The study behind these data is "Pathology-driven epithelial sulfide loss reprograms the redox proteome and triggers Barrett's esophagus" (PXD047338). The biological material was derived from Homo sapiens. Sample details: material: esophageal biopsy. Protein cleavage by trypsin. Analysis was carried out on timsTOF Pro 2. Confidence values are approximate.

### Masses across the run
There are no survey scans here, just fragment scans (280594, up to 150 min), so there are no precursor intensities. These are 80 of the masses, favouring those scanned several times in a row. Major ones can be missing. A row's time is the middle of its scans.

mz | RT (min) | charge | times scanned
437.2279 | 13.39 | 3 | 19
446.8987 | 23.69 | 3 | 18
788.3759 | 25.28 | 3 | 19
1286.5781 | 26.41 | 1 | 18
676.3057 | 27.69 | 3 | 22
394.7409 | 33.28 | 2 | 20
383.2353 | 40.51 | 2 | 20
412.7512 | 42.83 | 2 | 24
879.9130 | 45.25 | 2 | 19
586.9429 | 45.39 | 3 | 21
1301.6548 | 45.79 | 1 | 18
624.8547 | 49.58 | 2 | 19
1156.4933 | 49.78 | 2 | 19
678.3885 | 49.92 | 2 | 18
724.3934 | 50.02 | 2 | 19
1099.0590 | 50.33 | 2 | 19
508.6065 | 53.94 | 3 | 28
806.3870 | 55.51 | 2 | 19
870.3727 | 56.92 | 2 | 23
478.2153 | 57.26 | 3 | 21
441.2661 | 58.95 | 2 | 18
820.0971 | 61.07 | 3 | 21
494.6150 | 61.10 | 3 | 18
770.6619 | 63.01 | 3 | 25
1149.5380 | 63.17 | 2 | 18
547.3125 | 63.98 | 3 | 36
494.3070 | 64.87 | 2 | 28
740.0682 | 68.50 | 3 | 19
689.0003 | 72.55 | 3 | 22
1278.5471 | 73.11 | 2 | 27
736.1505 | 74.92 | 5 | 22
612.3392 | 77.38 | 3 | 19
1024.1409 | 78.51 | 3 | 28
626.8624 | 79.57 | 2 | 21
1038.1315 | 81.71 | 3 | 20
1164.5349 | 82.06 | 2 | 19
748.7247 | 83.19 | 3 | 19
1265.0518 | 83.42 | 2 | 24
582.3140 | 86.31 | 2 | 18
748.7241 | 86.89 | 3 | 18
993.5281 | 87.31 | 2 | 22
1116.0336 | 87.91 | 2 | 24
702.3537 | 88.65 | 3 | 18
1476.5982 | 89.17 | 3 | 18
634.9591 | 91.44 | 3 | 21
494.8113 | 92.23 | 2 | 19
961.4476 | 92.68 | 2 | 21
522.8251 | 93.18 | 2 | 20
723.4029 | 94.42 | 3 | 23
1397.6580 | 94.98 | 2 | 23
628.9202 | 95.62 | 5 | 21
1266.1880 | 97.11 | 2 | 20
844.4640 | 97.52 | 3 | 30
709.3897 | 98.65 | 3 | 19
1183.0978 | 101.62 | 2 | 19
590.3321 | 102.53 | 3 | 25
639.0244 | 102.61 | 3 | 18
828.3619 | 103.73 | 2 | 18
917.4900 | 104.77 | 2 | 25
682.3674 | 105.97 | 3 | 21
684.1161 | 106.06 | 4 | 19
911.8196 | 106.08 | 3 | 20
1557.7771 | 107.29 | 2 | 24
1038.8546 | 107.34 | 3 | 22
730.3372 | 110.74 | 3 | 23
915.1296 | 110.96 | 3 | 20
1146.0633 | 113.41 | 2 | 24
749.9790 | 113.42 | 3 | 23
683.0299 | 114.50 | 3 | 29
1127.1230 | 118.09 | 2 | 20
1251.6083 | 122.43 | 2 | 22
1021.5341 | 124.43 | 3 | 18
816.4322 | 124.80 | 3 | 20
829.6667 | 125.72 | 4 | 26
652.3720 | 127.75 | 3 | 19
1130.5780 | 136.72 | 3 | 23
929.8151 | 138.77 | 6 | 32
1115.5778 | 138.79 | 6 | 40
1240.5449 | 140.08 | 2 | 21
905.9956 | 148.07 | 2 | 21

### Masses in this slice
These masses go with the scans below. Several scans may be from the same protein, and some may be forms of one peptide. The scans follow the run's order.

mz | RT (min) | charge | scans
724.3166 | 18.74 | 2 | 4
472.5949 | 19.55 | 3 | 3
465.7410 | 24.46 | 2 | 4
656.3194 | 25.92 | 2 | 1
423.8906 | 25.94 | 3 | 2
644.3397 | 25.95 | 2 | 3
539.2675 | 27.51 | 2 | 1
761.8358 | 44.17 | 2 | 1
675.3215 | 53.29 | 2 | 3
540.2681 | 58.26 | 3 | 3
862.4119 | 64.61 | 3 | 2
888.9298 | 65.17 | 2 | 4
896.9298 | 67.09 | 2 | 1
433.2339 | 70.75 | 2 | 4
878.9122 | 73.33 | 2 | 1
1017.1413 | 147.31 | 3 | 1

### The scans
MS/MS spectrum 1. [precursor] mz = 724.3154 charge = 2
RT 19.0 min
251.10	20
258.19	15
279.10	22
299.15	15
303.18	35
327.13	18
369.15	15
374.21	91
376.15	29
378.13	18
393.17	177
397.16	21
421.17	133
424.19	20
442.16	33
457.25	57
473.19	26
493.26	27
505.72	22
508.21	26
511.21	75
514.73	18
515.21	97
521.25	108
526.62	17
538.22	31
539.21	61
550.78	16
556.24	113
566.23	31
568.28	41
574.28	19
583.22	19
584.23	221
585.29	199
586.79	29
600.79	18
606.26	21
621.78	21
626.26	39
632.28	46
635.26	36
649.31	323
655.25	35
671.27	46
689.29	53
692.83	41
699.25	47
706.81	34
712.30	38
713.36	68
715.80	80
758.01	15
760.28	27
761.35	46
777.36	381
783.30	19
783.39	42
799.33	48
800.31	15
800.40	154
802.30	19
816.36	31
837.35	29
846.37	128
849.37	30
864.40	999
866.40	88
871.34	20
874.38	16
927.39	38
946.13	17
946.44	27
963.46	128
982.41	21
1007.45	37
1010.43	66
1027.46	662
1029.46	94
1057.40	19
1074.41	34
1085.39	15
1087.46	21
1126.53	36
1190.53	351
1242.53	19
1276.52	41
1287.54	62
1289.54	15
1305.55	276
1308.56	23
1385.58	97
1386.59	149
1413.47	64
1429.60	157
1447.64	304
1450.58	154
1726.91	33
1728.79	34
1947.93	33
First choice: AADYYSQQM[+15.9949]AQR
Probability: 99%
Source protein: Guanylate-binding protein 6 (GBP6, Q6ZN66)
Ion assignments: 251.10 = YS internal | 279.10 = DY internal | 303.18 = y2 | 374.21 = y3 | 393.17 = a4 | 421.17 = b4 | 424.19 = y7-17^2 | 442.16 = DYY internal | 457.25 = y4-64 | 505.72 = y8-17^2 | 521.25 = y4 | 556.24 = a5 | 566.23 = b5-18 | 584.23 = b5 | 632.28 = y5-17 | 649.31 = y5 | 671.27 = b6 | 713.36 = y6-64 | 715.80 = precursor-17^2 | 777.36 = y6 | 799.33 = b7 | 800.40 = y7-64 | 864.40 = y7 | 927.39 = b8 | 963.46 = y8-64 | 1010.43 = y8-17 | 1027.46 = y8 | 1057.40 = b9-17 | 1074.41 = b9 | 1126.53 = y9-64 | 1190.53 = y9 | 1287.54 = y10-18 | 1305.55 = y10

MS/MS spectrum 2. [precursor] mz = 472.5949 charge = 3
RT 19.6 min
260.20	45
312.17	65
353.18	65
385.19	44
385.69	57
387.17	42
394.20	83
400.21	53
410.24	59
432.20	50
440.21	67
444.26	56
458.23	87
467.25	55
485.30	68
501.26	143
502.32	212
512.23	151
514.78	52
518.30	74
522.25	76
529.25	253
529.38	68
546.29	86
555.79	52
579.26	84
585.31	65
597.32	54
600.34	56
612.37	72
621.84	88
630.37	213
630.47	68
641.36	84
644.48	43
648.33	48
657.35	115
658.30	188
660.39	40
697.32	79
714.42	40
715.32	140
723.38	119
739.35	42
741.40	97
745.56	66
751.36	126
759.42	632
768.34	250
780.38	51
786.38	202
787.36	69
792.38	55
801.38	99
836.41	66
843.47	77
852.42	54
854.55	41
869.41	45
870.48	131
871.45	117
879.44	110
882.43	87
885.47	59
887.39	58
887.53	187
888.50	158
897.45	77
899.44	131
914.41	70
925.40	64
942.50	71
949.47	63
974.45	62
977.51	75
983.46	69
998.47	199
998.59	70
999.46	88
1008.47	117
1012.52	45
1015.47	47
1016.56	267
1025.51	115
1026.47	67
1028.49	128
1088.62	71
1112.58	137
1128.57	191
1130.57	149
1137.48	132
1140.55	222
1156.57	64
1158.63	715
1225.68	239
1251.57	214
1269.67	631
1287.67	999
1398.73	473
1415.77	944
First choice: KEAAEKEQELLK
Probability: 99%
Source protein: Guanylate-binding protein 6 (GBP6, Q6ZN66)
Ion assignments: 260.20 = y2 | 385.19 = b7-17^2 | 400.21 = b4 | 444.26 = y7^2 | 485.30 = y4-17 | 502.32 = y4 | 512.23 = b5-17 | 522.25 = b9^2 | 529.25 = b5 | 612.37 = y5-18 | 630.37 = y5 | 657.35 = b6 | 741.40 = y6-18 | 759.42 = y6 | 786.38 = b7 | 870.48 = y7-17 | 887.53 = y7 | 1016.56 = y8 | 1026.47 = b9-17 | 1156.57 = b10 | 1158.63 = y10 | 1269.67 = b11 | 1287.67 = y11 | 1415.77 = precursor

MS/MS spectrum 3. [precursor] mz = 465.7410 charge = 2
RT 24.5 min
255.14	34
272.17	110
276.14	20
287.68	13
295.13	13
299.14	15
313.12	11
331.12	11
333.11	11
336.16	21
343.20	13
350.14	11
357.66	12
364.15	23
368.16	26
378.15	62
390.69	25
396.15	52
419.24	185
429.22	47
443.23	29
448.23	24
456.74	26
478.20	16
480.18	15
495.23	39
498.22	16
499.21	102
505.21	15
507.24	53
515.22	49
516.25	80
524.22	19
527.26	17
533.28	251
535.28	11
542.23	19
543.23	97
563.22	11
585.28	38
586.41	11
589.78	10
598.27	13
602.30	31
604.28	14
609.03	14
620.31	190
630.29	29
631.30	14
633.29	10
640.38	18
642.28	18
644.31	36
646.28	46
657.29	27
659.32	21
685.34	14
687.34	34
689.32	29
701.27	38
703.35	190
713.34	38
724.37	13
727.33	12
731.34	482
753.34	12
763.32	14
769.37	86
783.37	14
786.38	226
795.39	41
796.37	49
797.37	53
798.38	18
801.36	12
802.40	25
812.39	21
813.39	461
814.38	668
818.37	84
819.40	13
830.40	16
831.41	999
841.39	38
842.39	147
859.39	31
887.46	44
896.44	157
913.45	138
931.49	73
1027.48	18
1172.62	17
First choice: VQT[-18.0106]SNFPR
Probability: 80%
Lower-ranked matches: VQTS[-18.0106]NFPR (confidence 10%)
Source protein: Guanylate-binding protein 6 (GBP6, Q6ZN66)
Ion assignments under the best match: 255.14 = y2-17 | 272.17 = y2 | 419.24 = y3 | 456.74 = precursor-18^2 | 533.28 = y4 | 602.30 = y5-18 | 620.31 = y5 | 685.34 = y6-18 | 703.35 = y6 | 813.39 = y7-18 | 814.38 = y7-17 | 831.41 = y7

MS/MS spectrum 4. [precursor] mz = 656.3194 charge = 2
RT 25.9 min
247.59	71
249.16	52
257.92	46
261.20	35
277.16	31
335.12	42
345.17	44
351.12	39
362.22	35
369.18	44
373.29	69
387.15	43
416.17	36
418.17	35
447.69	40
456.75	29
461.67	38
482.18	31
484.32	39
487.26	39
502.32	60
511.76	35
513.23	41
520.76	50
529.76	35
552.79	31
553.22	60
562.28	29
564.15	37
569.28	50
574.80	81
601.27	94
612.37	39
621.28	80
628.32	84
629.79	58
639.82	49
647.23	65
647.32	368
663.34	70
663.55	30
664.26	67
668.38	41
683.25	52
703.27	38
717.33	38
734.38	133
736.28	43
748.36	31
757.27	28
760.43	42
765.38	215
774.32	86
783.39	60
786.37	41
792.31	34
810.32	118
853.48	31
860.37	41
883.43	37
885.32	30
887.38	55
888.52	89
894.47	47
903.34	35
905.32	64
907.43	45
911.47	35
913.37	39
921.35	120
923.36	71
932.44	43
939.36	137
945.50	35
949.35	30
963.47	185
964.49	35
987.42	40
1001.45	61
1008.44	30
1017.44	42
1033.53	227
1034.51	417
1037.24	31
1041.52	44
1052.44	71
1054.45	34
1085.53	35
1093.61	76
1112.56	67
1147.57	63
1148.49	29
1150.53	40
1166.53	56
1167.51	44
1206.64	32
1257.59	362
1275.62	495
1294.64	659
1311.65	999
Compared with scan 2, the neutral mass is about 104.14 Da lighter. Recurring here: that scan's y4. Moved by the same mass: scan 2's b10 to 1052.44 (b9 here), y7 to 783.39 (y6 here).
First choice: EAAEKEQELLK with an aluminium ion in place of three protons (+23.958 Da); the site is not settled
Probability: 90%
Source protein: Guanylate-binding protein 6 (GBP6, Q6ZN66)
Ion assignments: 373.29 = y3 | 461.67 = b8-17^2 | 484.32 = y4-18 | 502.32 = y4 | 511.76 = y8-18^2 | 520.76 = y8^2 | 612.37 = y5-18 | 647.32 = precursor-18^2 | 664.26 = b6-18 | 765.38 = y6-18 | 783.39 = y6 | 792.31 = b7-18 | 810.32 = b7 | 911.47 = y7 | 921.35 = b8-18 | 939.36 = b8 | 1052.44 = b9 | 1148.49 = b10-17

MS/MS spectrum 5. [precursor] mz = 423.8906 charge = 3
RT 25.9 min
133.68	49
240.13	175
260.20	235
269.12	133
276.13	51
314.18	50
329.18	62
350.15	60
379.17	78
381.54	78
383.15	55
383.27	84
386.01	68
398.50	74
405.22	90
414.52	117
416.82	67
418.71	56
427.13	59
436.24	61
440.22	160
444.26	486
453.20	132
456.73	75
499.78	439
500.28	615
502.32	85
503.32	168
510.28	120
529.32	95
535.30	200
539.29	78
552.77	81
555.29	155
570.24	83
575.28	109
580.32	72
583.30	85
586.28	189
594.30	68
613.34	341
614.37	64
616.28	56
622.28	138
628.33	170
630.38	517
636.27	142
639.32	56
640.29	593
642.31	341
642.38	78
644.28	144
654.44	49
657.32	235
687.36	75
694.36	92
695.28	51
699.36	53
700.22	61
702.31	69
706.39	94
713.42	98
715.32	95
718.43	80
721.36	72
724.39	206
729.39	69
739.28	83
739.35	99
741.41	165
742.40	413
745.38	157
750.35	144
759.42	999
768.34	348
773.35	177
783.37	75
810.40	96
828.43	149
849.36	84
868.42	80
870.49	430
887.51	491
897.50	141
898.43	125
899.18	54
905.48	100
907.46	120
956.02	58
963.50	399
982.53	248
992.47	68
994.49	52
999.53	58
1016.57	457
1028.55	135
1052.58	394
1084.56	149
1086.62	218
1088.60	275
Compared with scan 4, this peptide measures about 41.97 Da lighter. Shared peaks include scan 4's y4. Shifted by that mass, divided by the ion's charge: scan 4's b7 to 768.34, y8^2 to 499.78.
First choice: EAAE[-18.0106]KEQELLK
Probability: 90%
Source protein: Guanylate-binding protein 6 (GBP6, Q6ZN66)
Ion assignments: 260.20 = y2 | 383.15 = b4 | 444.26 = y7^2 | 499.78 = y8^2 | 502.32 = y4 | 535.30 = y9^2 | 622.28 = b6-18 | 630.38 = y5 | 640.29 = b6 | 741.41 = y6-18 | 742.40 = y6-17 | 750.35 = b7-18 | 759.42 = y6 | 768.34 = b7 | 870.49 = y7-17 | 887.51 = y7 | 992.47 = b9-18

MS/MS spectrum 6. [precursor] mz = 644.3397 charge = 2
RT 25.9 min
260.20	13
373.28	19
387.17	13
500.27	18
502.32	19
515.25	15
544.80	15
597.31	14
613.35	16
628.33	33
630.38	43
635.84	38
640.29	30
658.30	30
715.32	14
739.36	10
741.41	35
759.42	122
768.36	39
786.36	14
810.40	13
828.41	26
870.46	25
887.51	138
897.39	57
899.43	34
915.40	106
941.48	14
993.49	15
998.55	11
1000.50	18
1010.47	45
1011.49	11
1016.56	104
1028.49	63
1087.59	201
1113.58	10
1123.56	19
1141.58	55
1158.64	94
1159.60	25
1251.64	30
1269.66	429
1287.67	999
Relative to scan 5, this peptide measures about 18.01 Da heavier. Shared peaks include that scan's y2, y4, y5, y6 and y7. Shifted by that mass: that scan's b6 to 658.30, b7 to 786.36.
First choice: EAAEKEQELLK
Probability: 99%
Source protein: Guanylate-binding protein 6 (GBP6, Q6ZN66)
Ion assignments: 260.20 = y2 | 373.28 = y3 | 500.27 = y8-17^2 | 502.32 = y4 | 613.35 = y5-17 | 630.38 = y5 | 635.84 = precursor-17^2 | 640.29 = b6-18 | 658.30 = b6 | 741.41 = y6-18 | 759.42 = y6 | 768.36 = b7-18 | 786.36 = b7 | 887.51 = y7 | 897.39 = b8-18 | 915.40 = b8 | 998.55 = y8-18 | 1010.47 = b9-18 | 1016.56 = y8 | 1028.49 = b9 | 1087.59 = y9 | 1113.58 = a10 | 1123.56 = b10-18 | 1141.58 = b10 | 1158.64 = y10 | 1287.67 = precursor

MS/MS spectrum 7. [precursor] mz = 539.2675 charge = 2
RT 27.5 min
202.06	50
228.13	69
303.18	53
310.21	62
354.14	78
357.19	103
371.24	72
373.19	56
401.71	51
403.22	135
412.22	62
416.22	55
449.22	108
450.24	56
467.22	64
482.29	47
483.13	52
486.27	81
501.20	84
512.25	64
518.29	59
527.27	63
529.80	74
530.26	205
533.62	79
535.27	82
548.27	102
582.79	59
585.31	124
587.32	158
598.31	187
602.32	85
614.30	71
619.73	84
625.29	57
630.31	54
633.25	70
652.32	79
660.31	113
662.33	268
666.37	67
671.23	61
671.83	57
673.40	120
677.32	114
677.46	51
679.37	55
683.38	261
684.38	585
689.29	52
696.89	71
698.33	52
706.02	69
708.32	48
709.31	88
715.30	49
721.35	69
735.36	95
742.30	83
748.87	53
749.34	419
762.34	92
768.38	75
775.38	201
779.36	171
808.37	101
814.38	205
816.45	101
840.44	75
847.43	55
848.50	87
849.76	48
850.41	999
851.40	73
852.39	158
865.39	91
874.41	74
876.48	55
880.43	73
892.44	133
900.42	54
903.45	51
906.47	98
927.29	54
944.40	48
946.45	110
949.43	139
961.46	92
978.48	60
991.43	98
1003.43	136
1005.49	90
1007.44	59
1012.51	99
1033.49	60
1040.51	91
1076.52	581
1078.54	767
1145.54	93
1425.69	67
First choice: VQTSNFPRE
Probability: 98%
Source protein: Guanylate-binding protein 6 (GBP6, Q6ZN66)
Ion assignments: 228.13 = b2 | 416.22 = b4 | 512.25 = b5-18 | 530.26 = b5 | 660.31 = b6-17 | 662.33 = y5 | 677.32 = b6 | 749.34 = y6 | 850.41 = y7 | 978.48 = y8

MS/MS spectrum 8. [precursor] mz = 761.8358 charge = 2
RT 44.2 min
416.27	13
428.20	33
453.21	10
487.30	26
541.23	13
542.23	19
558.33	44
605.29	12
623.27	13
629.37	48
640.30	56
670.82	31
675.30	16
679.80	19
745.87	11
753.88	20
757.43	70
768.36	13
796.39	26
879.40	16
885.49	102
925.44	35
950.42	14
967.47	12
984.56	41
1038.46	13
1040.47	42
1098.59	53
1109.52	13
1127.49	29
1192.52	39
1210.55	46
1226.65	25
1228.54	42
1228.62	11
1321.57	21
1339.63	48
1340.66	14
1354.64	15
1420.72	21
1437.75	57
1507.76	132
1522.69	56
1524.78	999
First choice: SSPRPDGVEDSTEF
Probability: 90%
Source protein: Guanylate-binding protein 6 (GBP6, Q6ZN66)
Ion assignments: 623.27 = b6-17 | 640.30 = b6 | 796.39 = b8 | 925.44 = b9 | 1040.47 = b10 | 1127.49 = b11 | 1210.55 = b12-18 | 1228.54 = b12

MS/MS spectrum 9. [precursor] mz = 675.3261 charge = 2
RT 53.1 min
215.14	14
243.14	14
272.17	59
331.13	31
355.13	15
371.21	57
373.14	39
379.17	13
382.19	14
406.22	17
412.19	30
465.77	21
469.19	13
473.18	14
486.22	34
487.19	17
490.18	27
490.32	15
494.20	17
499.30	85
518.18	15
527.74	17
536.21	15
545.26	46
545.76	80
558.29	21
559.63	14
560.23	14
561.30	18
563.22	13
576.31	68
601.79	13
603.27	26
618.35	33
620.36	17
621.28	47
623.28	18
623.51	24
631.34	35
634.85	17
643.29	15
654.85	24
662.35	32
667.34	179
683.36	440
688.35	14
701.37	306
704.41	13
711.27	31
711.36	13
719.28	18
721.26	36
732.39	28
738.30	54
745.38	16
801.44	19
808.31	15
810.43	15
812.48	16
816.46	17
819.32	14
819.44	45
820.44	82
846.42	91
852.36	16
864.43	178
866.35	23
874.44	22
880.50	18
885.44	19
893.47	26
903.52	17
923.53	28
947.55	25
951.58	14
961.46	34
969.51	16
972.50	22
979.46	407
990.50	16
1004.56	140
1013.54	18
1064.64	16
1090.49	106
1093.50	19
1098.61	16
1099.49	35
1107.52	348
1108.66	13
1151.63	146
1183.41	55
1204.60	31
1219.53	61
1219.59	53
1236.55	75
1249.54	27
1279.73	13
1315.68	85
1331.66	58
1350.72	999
First choice: IEQDYW[+15.9949]QVPR
Probability: 90%
Source protein: Guanylate-binding protein 6 (GBP6, Q6ZN66)
Ion assignments: 243.14 = b2 | 272.17 = y2 | 355.13 = EQD-18 internal | 373.14 = EQD internal | 469.19 = b4-17 | 486.22 = b4 | 494.20 = YW[+15.9949]Q internal | 499.30 = y4 | 545.26 = y8-18^2 | 701.37 = y5 | 864.43 = y6 | 961.46 = y7-18 | 979.46 = y7 | 1090.49 = y8-17 | 1107.52 = y8 | 1219.53 = y9-17 | 1236.55 = y9

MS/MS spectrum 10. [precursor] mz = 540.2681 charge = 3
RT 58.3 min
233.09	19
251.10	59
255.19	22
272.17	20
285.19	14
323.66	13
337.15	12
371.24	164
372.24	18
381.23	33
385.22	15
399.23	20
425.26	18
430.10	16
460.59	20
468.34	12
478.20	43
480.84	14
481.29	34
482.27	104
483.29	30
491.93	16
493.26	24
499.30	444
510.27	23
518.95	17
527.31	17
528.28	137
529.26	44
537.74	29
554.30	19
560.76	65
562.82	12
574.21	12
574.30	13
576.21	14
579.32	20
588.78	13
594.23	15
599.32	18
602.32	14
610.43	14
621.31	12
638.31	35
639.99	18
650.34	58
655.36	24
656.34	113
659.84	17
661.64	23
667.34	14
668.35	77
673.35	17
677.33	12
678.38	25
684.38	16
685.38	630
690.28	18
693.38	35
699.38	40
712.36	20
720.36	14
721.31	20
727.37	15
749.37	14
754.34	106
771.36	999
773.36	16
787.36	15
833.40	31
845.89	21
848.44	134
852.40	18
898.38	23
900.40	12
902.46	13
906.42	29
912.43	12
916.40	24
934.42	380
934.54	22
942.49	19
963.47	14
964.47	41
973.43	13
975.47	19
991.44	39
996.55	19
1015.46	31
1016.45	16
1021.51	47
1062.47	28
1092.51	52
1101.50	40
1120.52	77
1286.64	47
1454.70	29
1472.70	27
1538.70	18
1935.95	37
First choice: ERIEQDYWQVPR
Probability: 99%
Source protein: Guanylate-binding protein 6 (GBP6, Q6ZN66)
Ion assignments: 272.17 = y2 | 371.24 = y3 | 381.23 = b3-18 | 399.23 = b3 | 478.20 = YWQ internal | 481.29 = y4-18 | 482.27 = y4-17 | 499.30 = y4 | 510.27 = b4-18 | 528.28 = b4 | 560.76 = b8^2 | 638.31 = b5-18 | 656.34 = b5 | 667.34 = y10^2 | 668.35 = y5-17 | 685.38 = y5 | 754.34 = b6-17 | 771.36 = b6 | 848.44 = y6 | 906.42 = a7 | 916.40 = b7-18 | 934.42 = b7 | 963.47 = y7 | 1092.51 = a8 | 1120.52 = b8 | 1472.70 = y11-17

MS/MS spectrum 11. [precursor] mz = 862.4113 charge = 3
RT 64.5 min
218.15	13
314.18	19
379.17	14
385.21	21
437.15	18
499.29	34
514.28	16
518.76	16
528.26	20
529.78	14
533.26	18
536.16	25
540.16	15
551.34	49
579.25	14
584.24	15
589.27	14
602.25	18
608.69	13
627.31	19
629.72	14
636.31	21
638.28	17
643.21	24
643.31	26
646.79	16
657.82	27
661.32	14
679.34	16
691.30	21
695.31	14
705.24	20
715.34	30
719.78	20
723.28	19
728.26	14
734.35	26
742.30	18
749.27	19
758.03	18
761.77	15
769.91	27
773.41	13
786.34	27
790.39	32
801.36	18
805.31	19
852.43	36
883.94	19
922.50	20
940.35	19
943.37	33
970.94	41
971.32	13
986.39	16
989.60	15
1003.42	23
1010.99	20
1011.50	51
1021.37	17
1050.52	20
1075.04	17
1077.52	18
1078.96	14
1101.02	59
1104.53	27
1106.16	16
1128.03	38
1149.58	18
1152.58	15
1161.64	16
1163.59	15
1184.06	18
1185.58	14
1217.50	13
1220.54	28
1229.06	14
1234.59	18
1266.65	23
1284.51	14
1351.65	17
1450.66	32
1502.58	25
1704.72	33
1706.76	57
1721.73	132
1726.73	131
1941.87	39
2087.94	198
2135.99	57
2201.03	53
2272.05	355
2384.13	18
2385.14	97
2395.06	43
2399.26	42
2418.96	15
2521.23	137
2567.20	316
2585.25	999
First choice: EAIAIFM[+15.9949]EHSFKDENQEFQKK
Probability: 90%
Source protein: Guanylate-binding protein 6 (GBP6, Q6ZN66)
Ion assignments: 970.94 = y15^2 | 1050.52 = y8 | 1101.02 = y17^2 | 1184.06 = y19-18^2 | 2087.94 = y16 | 2201.03 = y17 | 2272.05 = y18 | 2385.14 = y19

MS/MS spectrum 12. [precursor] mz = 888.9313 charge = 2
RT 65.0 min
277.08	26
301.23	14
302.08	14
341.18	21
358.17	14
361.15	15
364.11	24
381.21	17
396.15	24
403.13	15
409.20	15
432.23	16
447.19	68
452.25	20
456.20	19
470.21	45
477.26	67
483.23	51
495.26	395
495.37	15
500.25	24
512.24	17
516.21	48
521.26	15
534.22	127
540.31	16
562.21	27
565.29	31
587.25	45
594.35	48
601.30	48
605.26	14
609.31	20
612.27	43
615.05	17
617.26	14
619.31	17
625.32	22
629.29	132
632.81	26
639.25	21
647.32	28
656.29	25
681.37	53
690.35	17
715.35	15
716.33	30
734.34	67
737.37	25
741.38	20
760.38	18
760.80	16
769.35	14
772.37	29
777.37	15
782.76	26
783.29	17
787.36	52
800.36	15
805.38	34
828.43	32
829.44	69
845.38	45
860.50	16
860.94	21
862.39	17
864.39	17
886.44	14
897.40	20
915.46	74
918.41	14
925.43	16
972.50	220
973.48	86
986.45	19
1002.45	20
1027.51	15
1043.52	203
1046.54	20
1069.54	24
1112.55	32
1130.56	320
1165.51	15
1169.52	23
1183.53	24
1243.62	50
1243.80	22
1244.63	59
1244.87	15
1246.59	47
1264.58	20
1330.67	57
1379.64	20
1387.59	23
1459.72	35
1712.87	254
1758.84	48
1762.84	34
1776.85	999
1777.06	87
First choice: GLM[+15.9949]ESISAGSFSVPGGHK
Probability: 99%
Source protein: Guanylate-binding protein 6 (GBP6, Q6ZN66)
Ion assignments: 277.08 = M[+15.9949]E internal | 341.18 = SVPG internal | 447.19 = b4 | 495.26 = y5 | 516.21 = b5-18 | 534.22 = b5 | 619.31 = a6 | 629.29 = b6-18 | 647.32 = b6 | 681.37 = y7 | 716.33 = b7-18 | 734.34 = b7 | 741.38 = b8-64 | 787.36 = b8-18 | 805.38 = b8 | 828.43 = y8 | 862.39 = b9 | 915.46 = y9 | 972.50 = y10 | 1043.52 = y11 | 1112.55 = y12-18 | 1130.56 = y12 | 1165.51 = b12-18 | 1183.53 = b12 | 1243.62 = y13 | 1244.63 = y13 isotope | 1264.58 = b13-18 | 1330.67 = y14 | 1379.64 = b14 | 1459.72 = y15 | 1776.85 = precursor

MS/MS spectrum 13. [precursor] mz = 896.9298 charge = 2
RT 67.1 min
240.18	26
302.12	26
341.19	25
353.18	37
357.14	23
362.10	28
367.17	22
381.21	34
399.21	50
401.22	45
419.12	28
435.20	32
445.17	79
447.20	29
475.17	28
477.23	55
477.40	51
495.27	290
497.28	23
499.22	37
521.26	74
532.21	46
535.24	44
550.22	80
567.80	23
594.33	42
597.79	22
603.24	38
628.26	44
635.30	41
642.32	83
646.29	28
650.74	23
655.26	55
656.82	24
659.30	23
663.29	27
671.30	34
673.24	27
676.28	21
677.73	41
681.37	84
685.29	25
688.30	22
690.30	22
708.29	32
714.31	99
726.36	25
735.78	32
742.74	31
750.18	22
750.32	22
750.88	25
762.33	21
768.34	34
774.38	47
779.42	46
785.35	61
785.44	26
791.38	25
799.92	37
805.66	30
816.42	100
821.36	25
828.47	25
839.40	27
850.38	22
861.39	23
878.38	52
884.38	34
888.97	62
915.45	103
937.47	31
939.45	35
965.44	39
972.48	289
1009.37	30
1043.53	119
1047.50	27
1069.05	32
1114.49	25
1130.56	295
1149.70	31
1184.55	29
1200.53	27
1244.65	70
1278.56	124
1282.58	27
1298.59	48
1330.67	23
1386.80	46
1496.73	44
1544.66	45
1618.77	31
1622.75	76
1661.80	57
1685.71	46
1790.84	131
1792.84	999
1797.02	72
Compared with scan 12, this peptide measures about 16.00 Da heavier. The peaks in common include scan 12's y5, y7, y9, y10, y11, y12 and y14. Shifted by that mass: that scan's b5 to 550.22, b7 to 750.32, b8 to 821.36, b9 to 878.38.
First choice: GLM[+31.9898]ESISAGSFSVPGGHK
Probability: 90%
Source protein: Guanylate-binding protein 6 (GBP6, Q6ZN66)
Ion assignments: 341.19 = y3 | 445.17 = b4-18 | 495.27 = y5 | 532.21 = b5-18 | 550.22 = b5 | 594.33 = y6 | 663.29 = b6 | 681.37 = y7 | 750.32 = b7 | 821.36 = b8 | 878.38 = b9 | 915.45 = y9 | 965.44 = b10 | 972.48 = y10 | 1043.53 = y11 | 1130.56 = y12 | 1298.59 = b13 | 1330.67 = y14 | 1622.75 = y16 | 1792.84 = precursor

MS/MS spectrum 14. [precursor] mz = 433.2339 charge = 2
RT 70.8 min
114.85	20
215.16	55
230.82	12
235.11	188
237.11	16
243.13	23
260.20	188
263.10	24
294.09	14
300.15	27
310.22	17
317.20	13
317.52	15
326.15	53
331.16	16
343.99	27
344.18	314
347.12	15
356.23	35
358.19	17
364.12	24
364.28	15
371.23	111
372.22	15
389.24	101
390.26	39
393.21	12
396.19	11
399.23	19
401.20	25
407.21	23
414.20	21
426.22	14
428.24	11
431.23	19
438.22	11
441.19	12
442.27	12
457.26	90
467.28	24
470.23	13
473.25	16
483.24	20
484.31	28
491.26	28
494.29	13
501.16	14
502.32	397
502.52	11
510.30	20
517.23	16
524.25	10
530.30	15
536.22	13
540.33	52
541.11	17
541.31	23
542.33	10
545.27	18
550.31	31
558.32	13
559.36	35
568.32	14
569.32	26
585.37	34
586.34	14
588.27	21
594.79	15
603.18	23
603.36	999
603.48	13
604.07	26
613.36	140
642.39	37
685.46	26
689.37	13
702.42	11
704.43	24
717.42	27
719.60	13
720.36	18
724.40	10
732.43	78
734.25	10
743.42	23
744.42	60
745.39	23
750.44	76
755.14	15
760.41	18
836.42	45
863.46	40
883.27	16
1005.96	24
First choice: DFTLELK
Probability: 99%
Source protein: Guanylate-binding protein 6 (GBP6, Q6ZN66) (or a close relative)
Ion assignments: 235.11 = a2 | 243.13 = LE internal | 260.20 = y2 | 263.10 = b2 | 344.18 = TLE internal | 371.23 = y3-18 | 389.24 = y3 | 484.31 = y4-18 | 502.32 = y4 | 586.34 = y5-17 | 588.27 = b5-18 | 603.36 = y5 | 732.43 = y6-18 | 750.44 = y6

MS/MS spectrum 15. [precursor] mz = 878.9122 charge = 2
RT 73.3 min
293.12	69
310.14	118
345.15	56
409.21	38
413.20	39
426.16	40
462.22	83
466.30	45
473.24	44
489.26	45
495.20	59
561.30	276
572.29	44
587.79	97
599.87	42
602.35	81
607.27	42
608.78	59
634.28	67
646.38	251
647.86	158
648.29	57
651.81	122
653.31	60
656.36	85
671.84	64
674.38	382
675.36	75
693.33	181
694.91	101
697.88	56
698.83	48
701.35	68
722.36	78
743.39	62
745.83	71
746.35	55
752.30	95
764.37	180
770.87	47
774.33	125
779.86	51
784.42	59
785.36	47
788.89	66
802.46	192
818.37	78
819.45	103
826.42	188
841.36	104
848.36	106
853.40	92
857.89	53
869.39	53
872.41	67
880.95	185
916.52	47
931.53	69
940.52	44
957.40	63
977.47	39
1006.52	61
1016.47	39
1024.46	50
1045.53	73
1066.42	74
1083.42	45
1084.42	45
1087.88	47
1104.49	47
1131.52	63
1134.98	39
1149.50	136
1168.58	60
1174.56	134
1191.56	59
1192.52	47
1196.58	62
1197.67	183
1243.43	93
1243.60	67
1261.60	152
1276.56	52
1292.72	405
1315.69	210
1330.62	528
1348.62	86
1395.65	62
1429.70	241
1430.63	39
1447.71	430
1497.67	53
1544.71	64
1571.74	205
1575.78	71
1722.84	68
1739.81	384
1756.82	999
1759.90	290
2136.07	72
First choice: KGDFLLQNEESSVQY
Probability: 99%
Source protein: Guanylate-binding protein 6 (GBP6, Q6ZN66)
Ion assignments: 310.14 = y2 | 409.21 = y3 | 561.30 = b5 | 587.79 = b10^2 | 674.38 = b6 | 779.86 = b14-17^2 | 784.42 = b7-18 | 802.46 = b7 | 841.36 = y7 | 1045.53 = b9 | 1066.42 = y9-17 | 1174.56 = b10 | 1243.60 = b11-18 | 1261.60 = b11 | 1330.62 = b12-18 | 1348.62 = b12 | 1429.70 = b13-18 | 1447.71 = b13 | 1571.74 = y13 | 1575.78 = b14

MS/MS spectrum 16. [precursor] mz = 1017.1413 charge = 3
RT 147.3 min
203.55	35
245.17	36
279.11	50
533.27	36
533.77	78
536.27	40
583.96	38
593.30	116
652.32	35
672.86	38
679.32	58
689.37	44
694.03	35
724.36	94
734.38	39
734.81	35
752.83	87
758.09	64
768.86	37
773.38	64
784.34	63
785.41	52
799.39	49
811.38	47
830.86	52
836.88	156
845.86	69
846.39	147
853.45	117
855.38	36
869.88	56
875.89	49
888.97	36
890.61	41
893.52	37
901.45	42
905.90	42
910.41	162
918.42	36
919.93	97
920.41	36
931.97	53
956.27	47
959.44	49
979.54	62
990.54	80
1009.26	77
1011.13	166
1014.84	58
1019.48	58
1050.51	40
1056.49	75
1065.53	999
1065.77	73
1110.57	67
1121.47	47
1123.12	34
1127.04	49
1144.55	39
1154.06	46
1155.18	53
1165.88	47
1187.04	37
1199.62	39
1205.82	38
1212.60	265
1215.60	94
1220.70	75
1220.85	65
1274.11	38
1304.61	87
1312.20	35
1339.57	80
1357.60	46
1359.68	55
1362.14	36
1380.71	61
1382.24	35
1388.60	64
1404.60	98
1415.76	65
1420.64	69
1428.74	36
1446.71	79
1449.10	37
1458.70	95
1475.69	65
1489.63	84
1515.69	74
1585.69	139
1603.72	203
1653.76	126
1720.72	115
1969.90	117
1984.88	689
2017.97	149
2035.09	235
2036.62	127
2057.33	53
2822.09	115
First choice: SSPRPDGVEDSTEFVSFFPDFLW[+31.9898]TVR
Probability: 35%
Source protein: Guanylate-binding protein 6 (GBP6, Q6ZN66), if the peptide is right
Ion assignments: 533.27 = y8^2 | 593.30 = y4 | 679.32 = b7-18 | 689.37 = y5-17 | 752.83 = b14^2 | 773.38 = y12^2 | 836.88 = b16-18^2 | 853.45 = y6 | 910.41 = b17-18^2 | 1011.13 = precursor-18^3 | 1065.53 = y8 | 1212.60 = y9 | 1339.57 = b13-18 | 1357.60 = b13 | 1359.68 = y10 | 1388.60 = b24^2 | 1446.71 = y11 | 1585.69 = b15-18 | 1603.72 = b15 | 1984.88 = b18

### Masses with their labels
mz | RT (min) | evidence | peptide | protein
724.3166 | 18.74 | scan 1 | AADYYSQQM[+15.9949]AQR | GBP6
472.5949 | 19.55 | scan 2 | KEAAEKEQELLK | GBP6
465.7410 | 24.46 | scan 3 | VQT[-18.0106]SNFPR (site uncertain) | GBP6
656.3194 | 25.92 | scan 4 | EAAEKEQELLK with an aluminium ion in place of three protons (+23.958 Da) (unlocalised) | GBP6
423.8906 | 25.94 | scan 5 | EAAE[-18.0106]KEQELLK | GBP6
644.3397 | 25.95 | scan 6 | EAAEKEQELLK | GBP6
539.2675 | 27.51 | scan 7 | VQTSNFPRE | GBP6
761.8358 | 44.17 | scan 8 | SSPRPDGVEDSTEF | GBP6
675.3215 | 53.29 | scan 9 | IEQDYW[+15.9949]QVPR | GBP6
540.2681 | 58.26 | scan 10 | ERIEQDYWQVPR | GBP6
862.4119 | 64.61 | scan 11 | EAIAIFM[+15.9949]EHSFKDENQEFQKK | GBP6
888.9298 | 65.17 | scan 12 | GLM[+15.9949]ESISAGSFSVPGGHK | GBP6
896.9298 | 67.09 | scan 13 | GLM[+31.9898]ESISAGSFSVPGGHK | GBP6
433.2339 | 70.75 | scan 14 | DFTLELK | GBP6 (or a close relative)
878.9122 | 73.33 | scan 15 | KGDFLLQNEESSVQY | GBP6
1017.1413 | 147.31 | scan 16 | SSPRPDGVEDSTEFVSFFPDFLW[+31.9898]TVR (only a guess) | GBP6, if the peptide is right

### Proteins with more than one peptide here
- Scans 1, 2, 3, 4, 5, 6, 7, 8, 9, 10, 11, 12, 13, 14 and 15: 12 peptides of Guanylate-binding protein 6 (GBP6, Q6ZN66). These scans cover residues 156-169, 182-188, 214-222, 330-341, 362-382, 391-405, 416-433, 440-451 and 495-506 of its 633 residues. 1 of the peptides could also come from a close relative. Scan 16 may belong here too.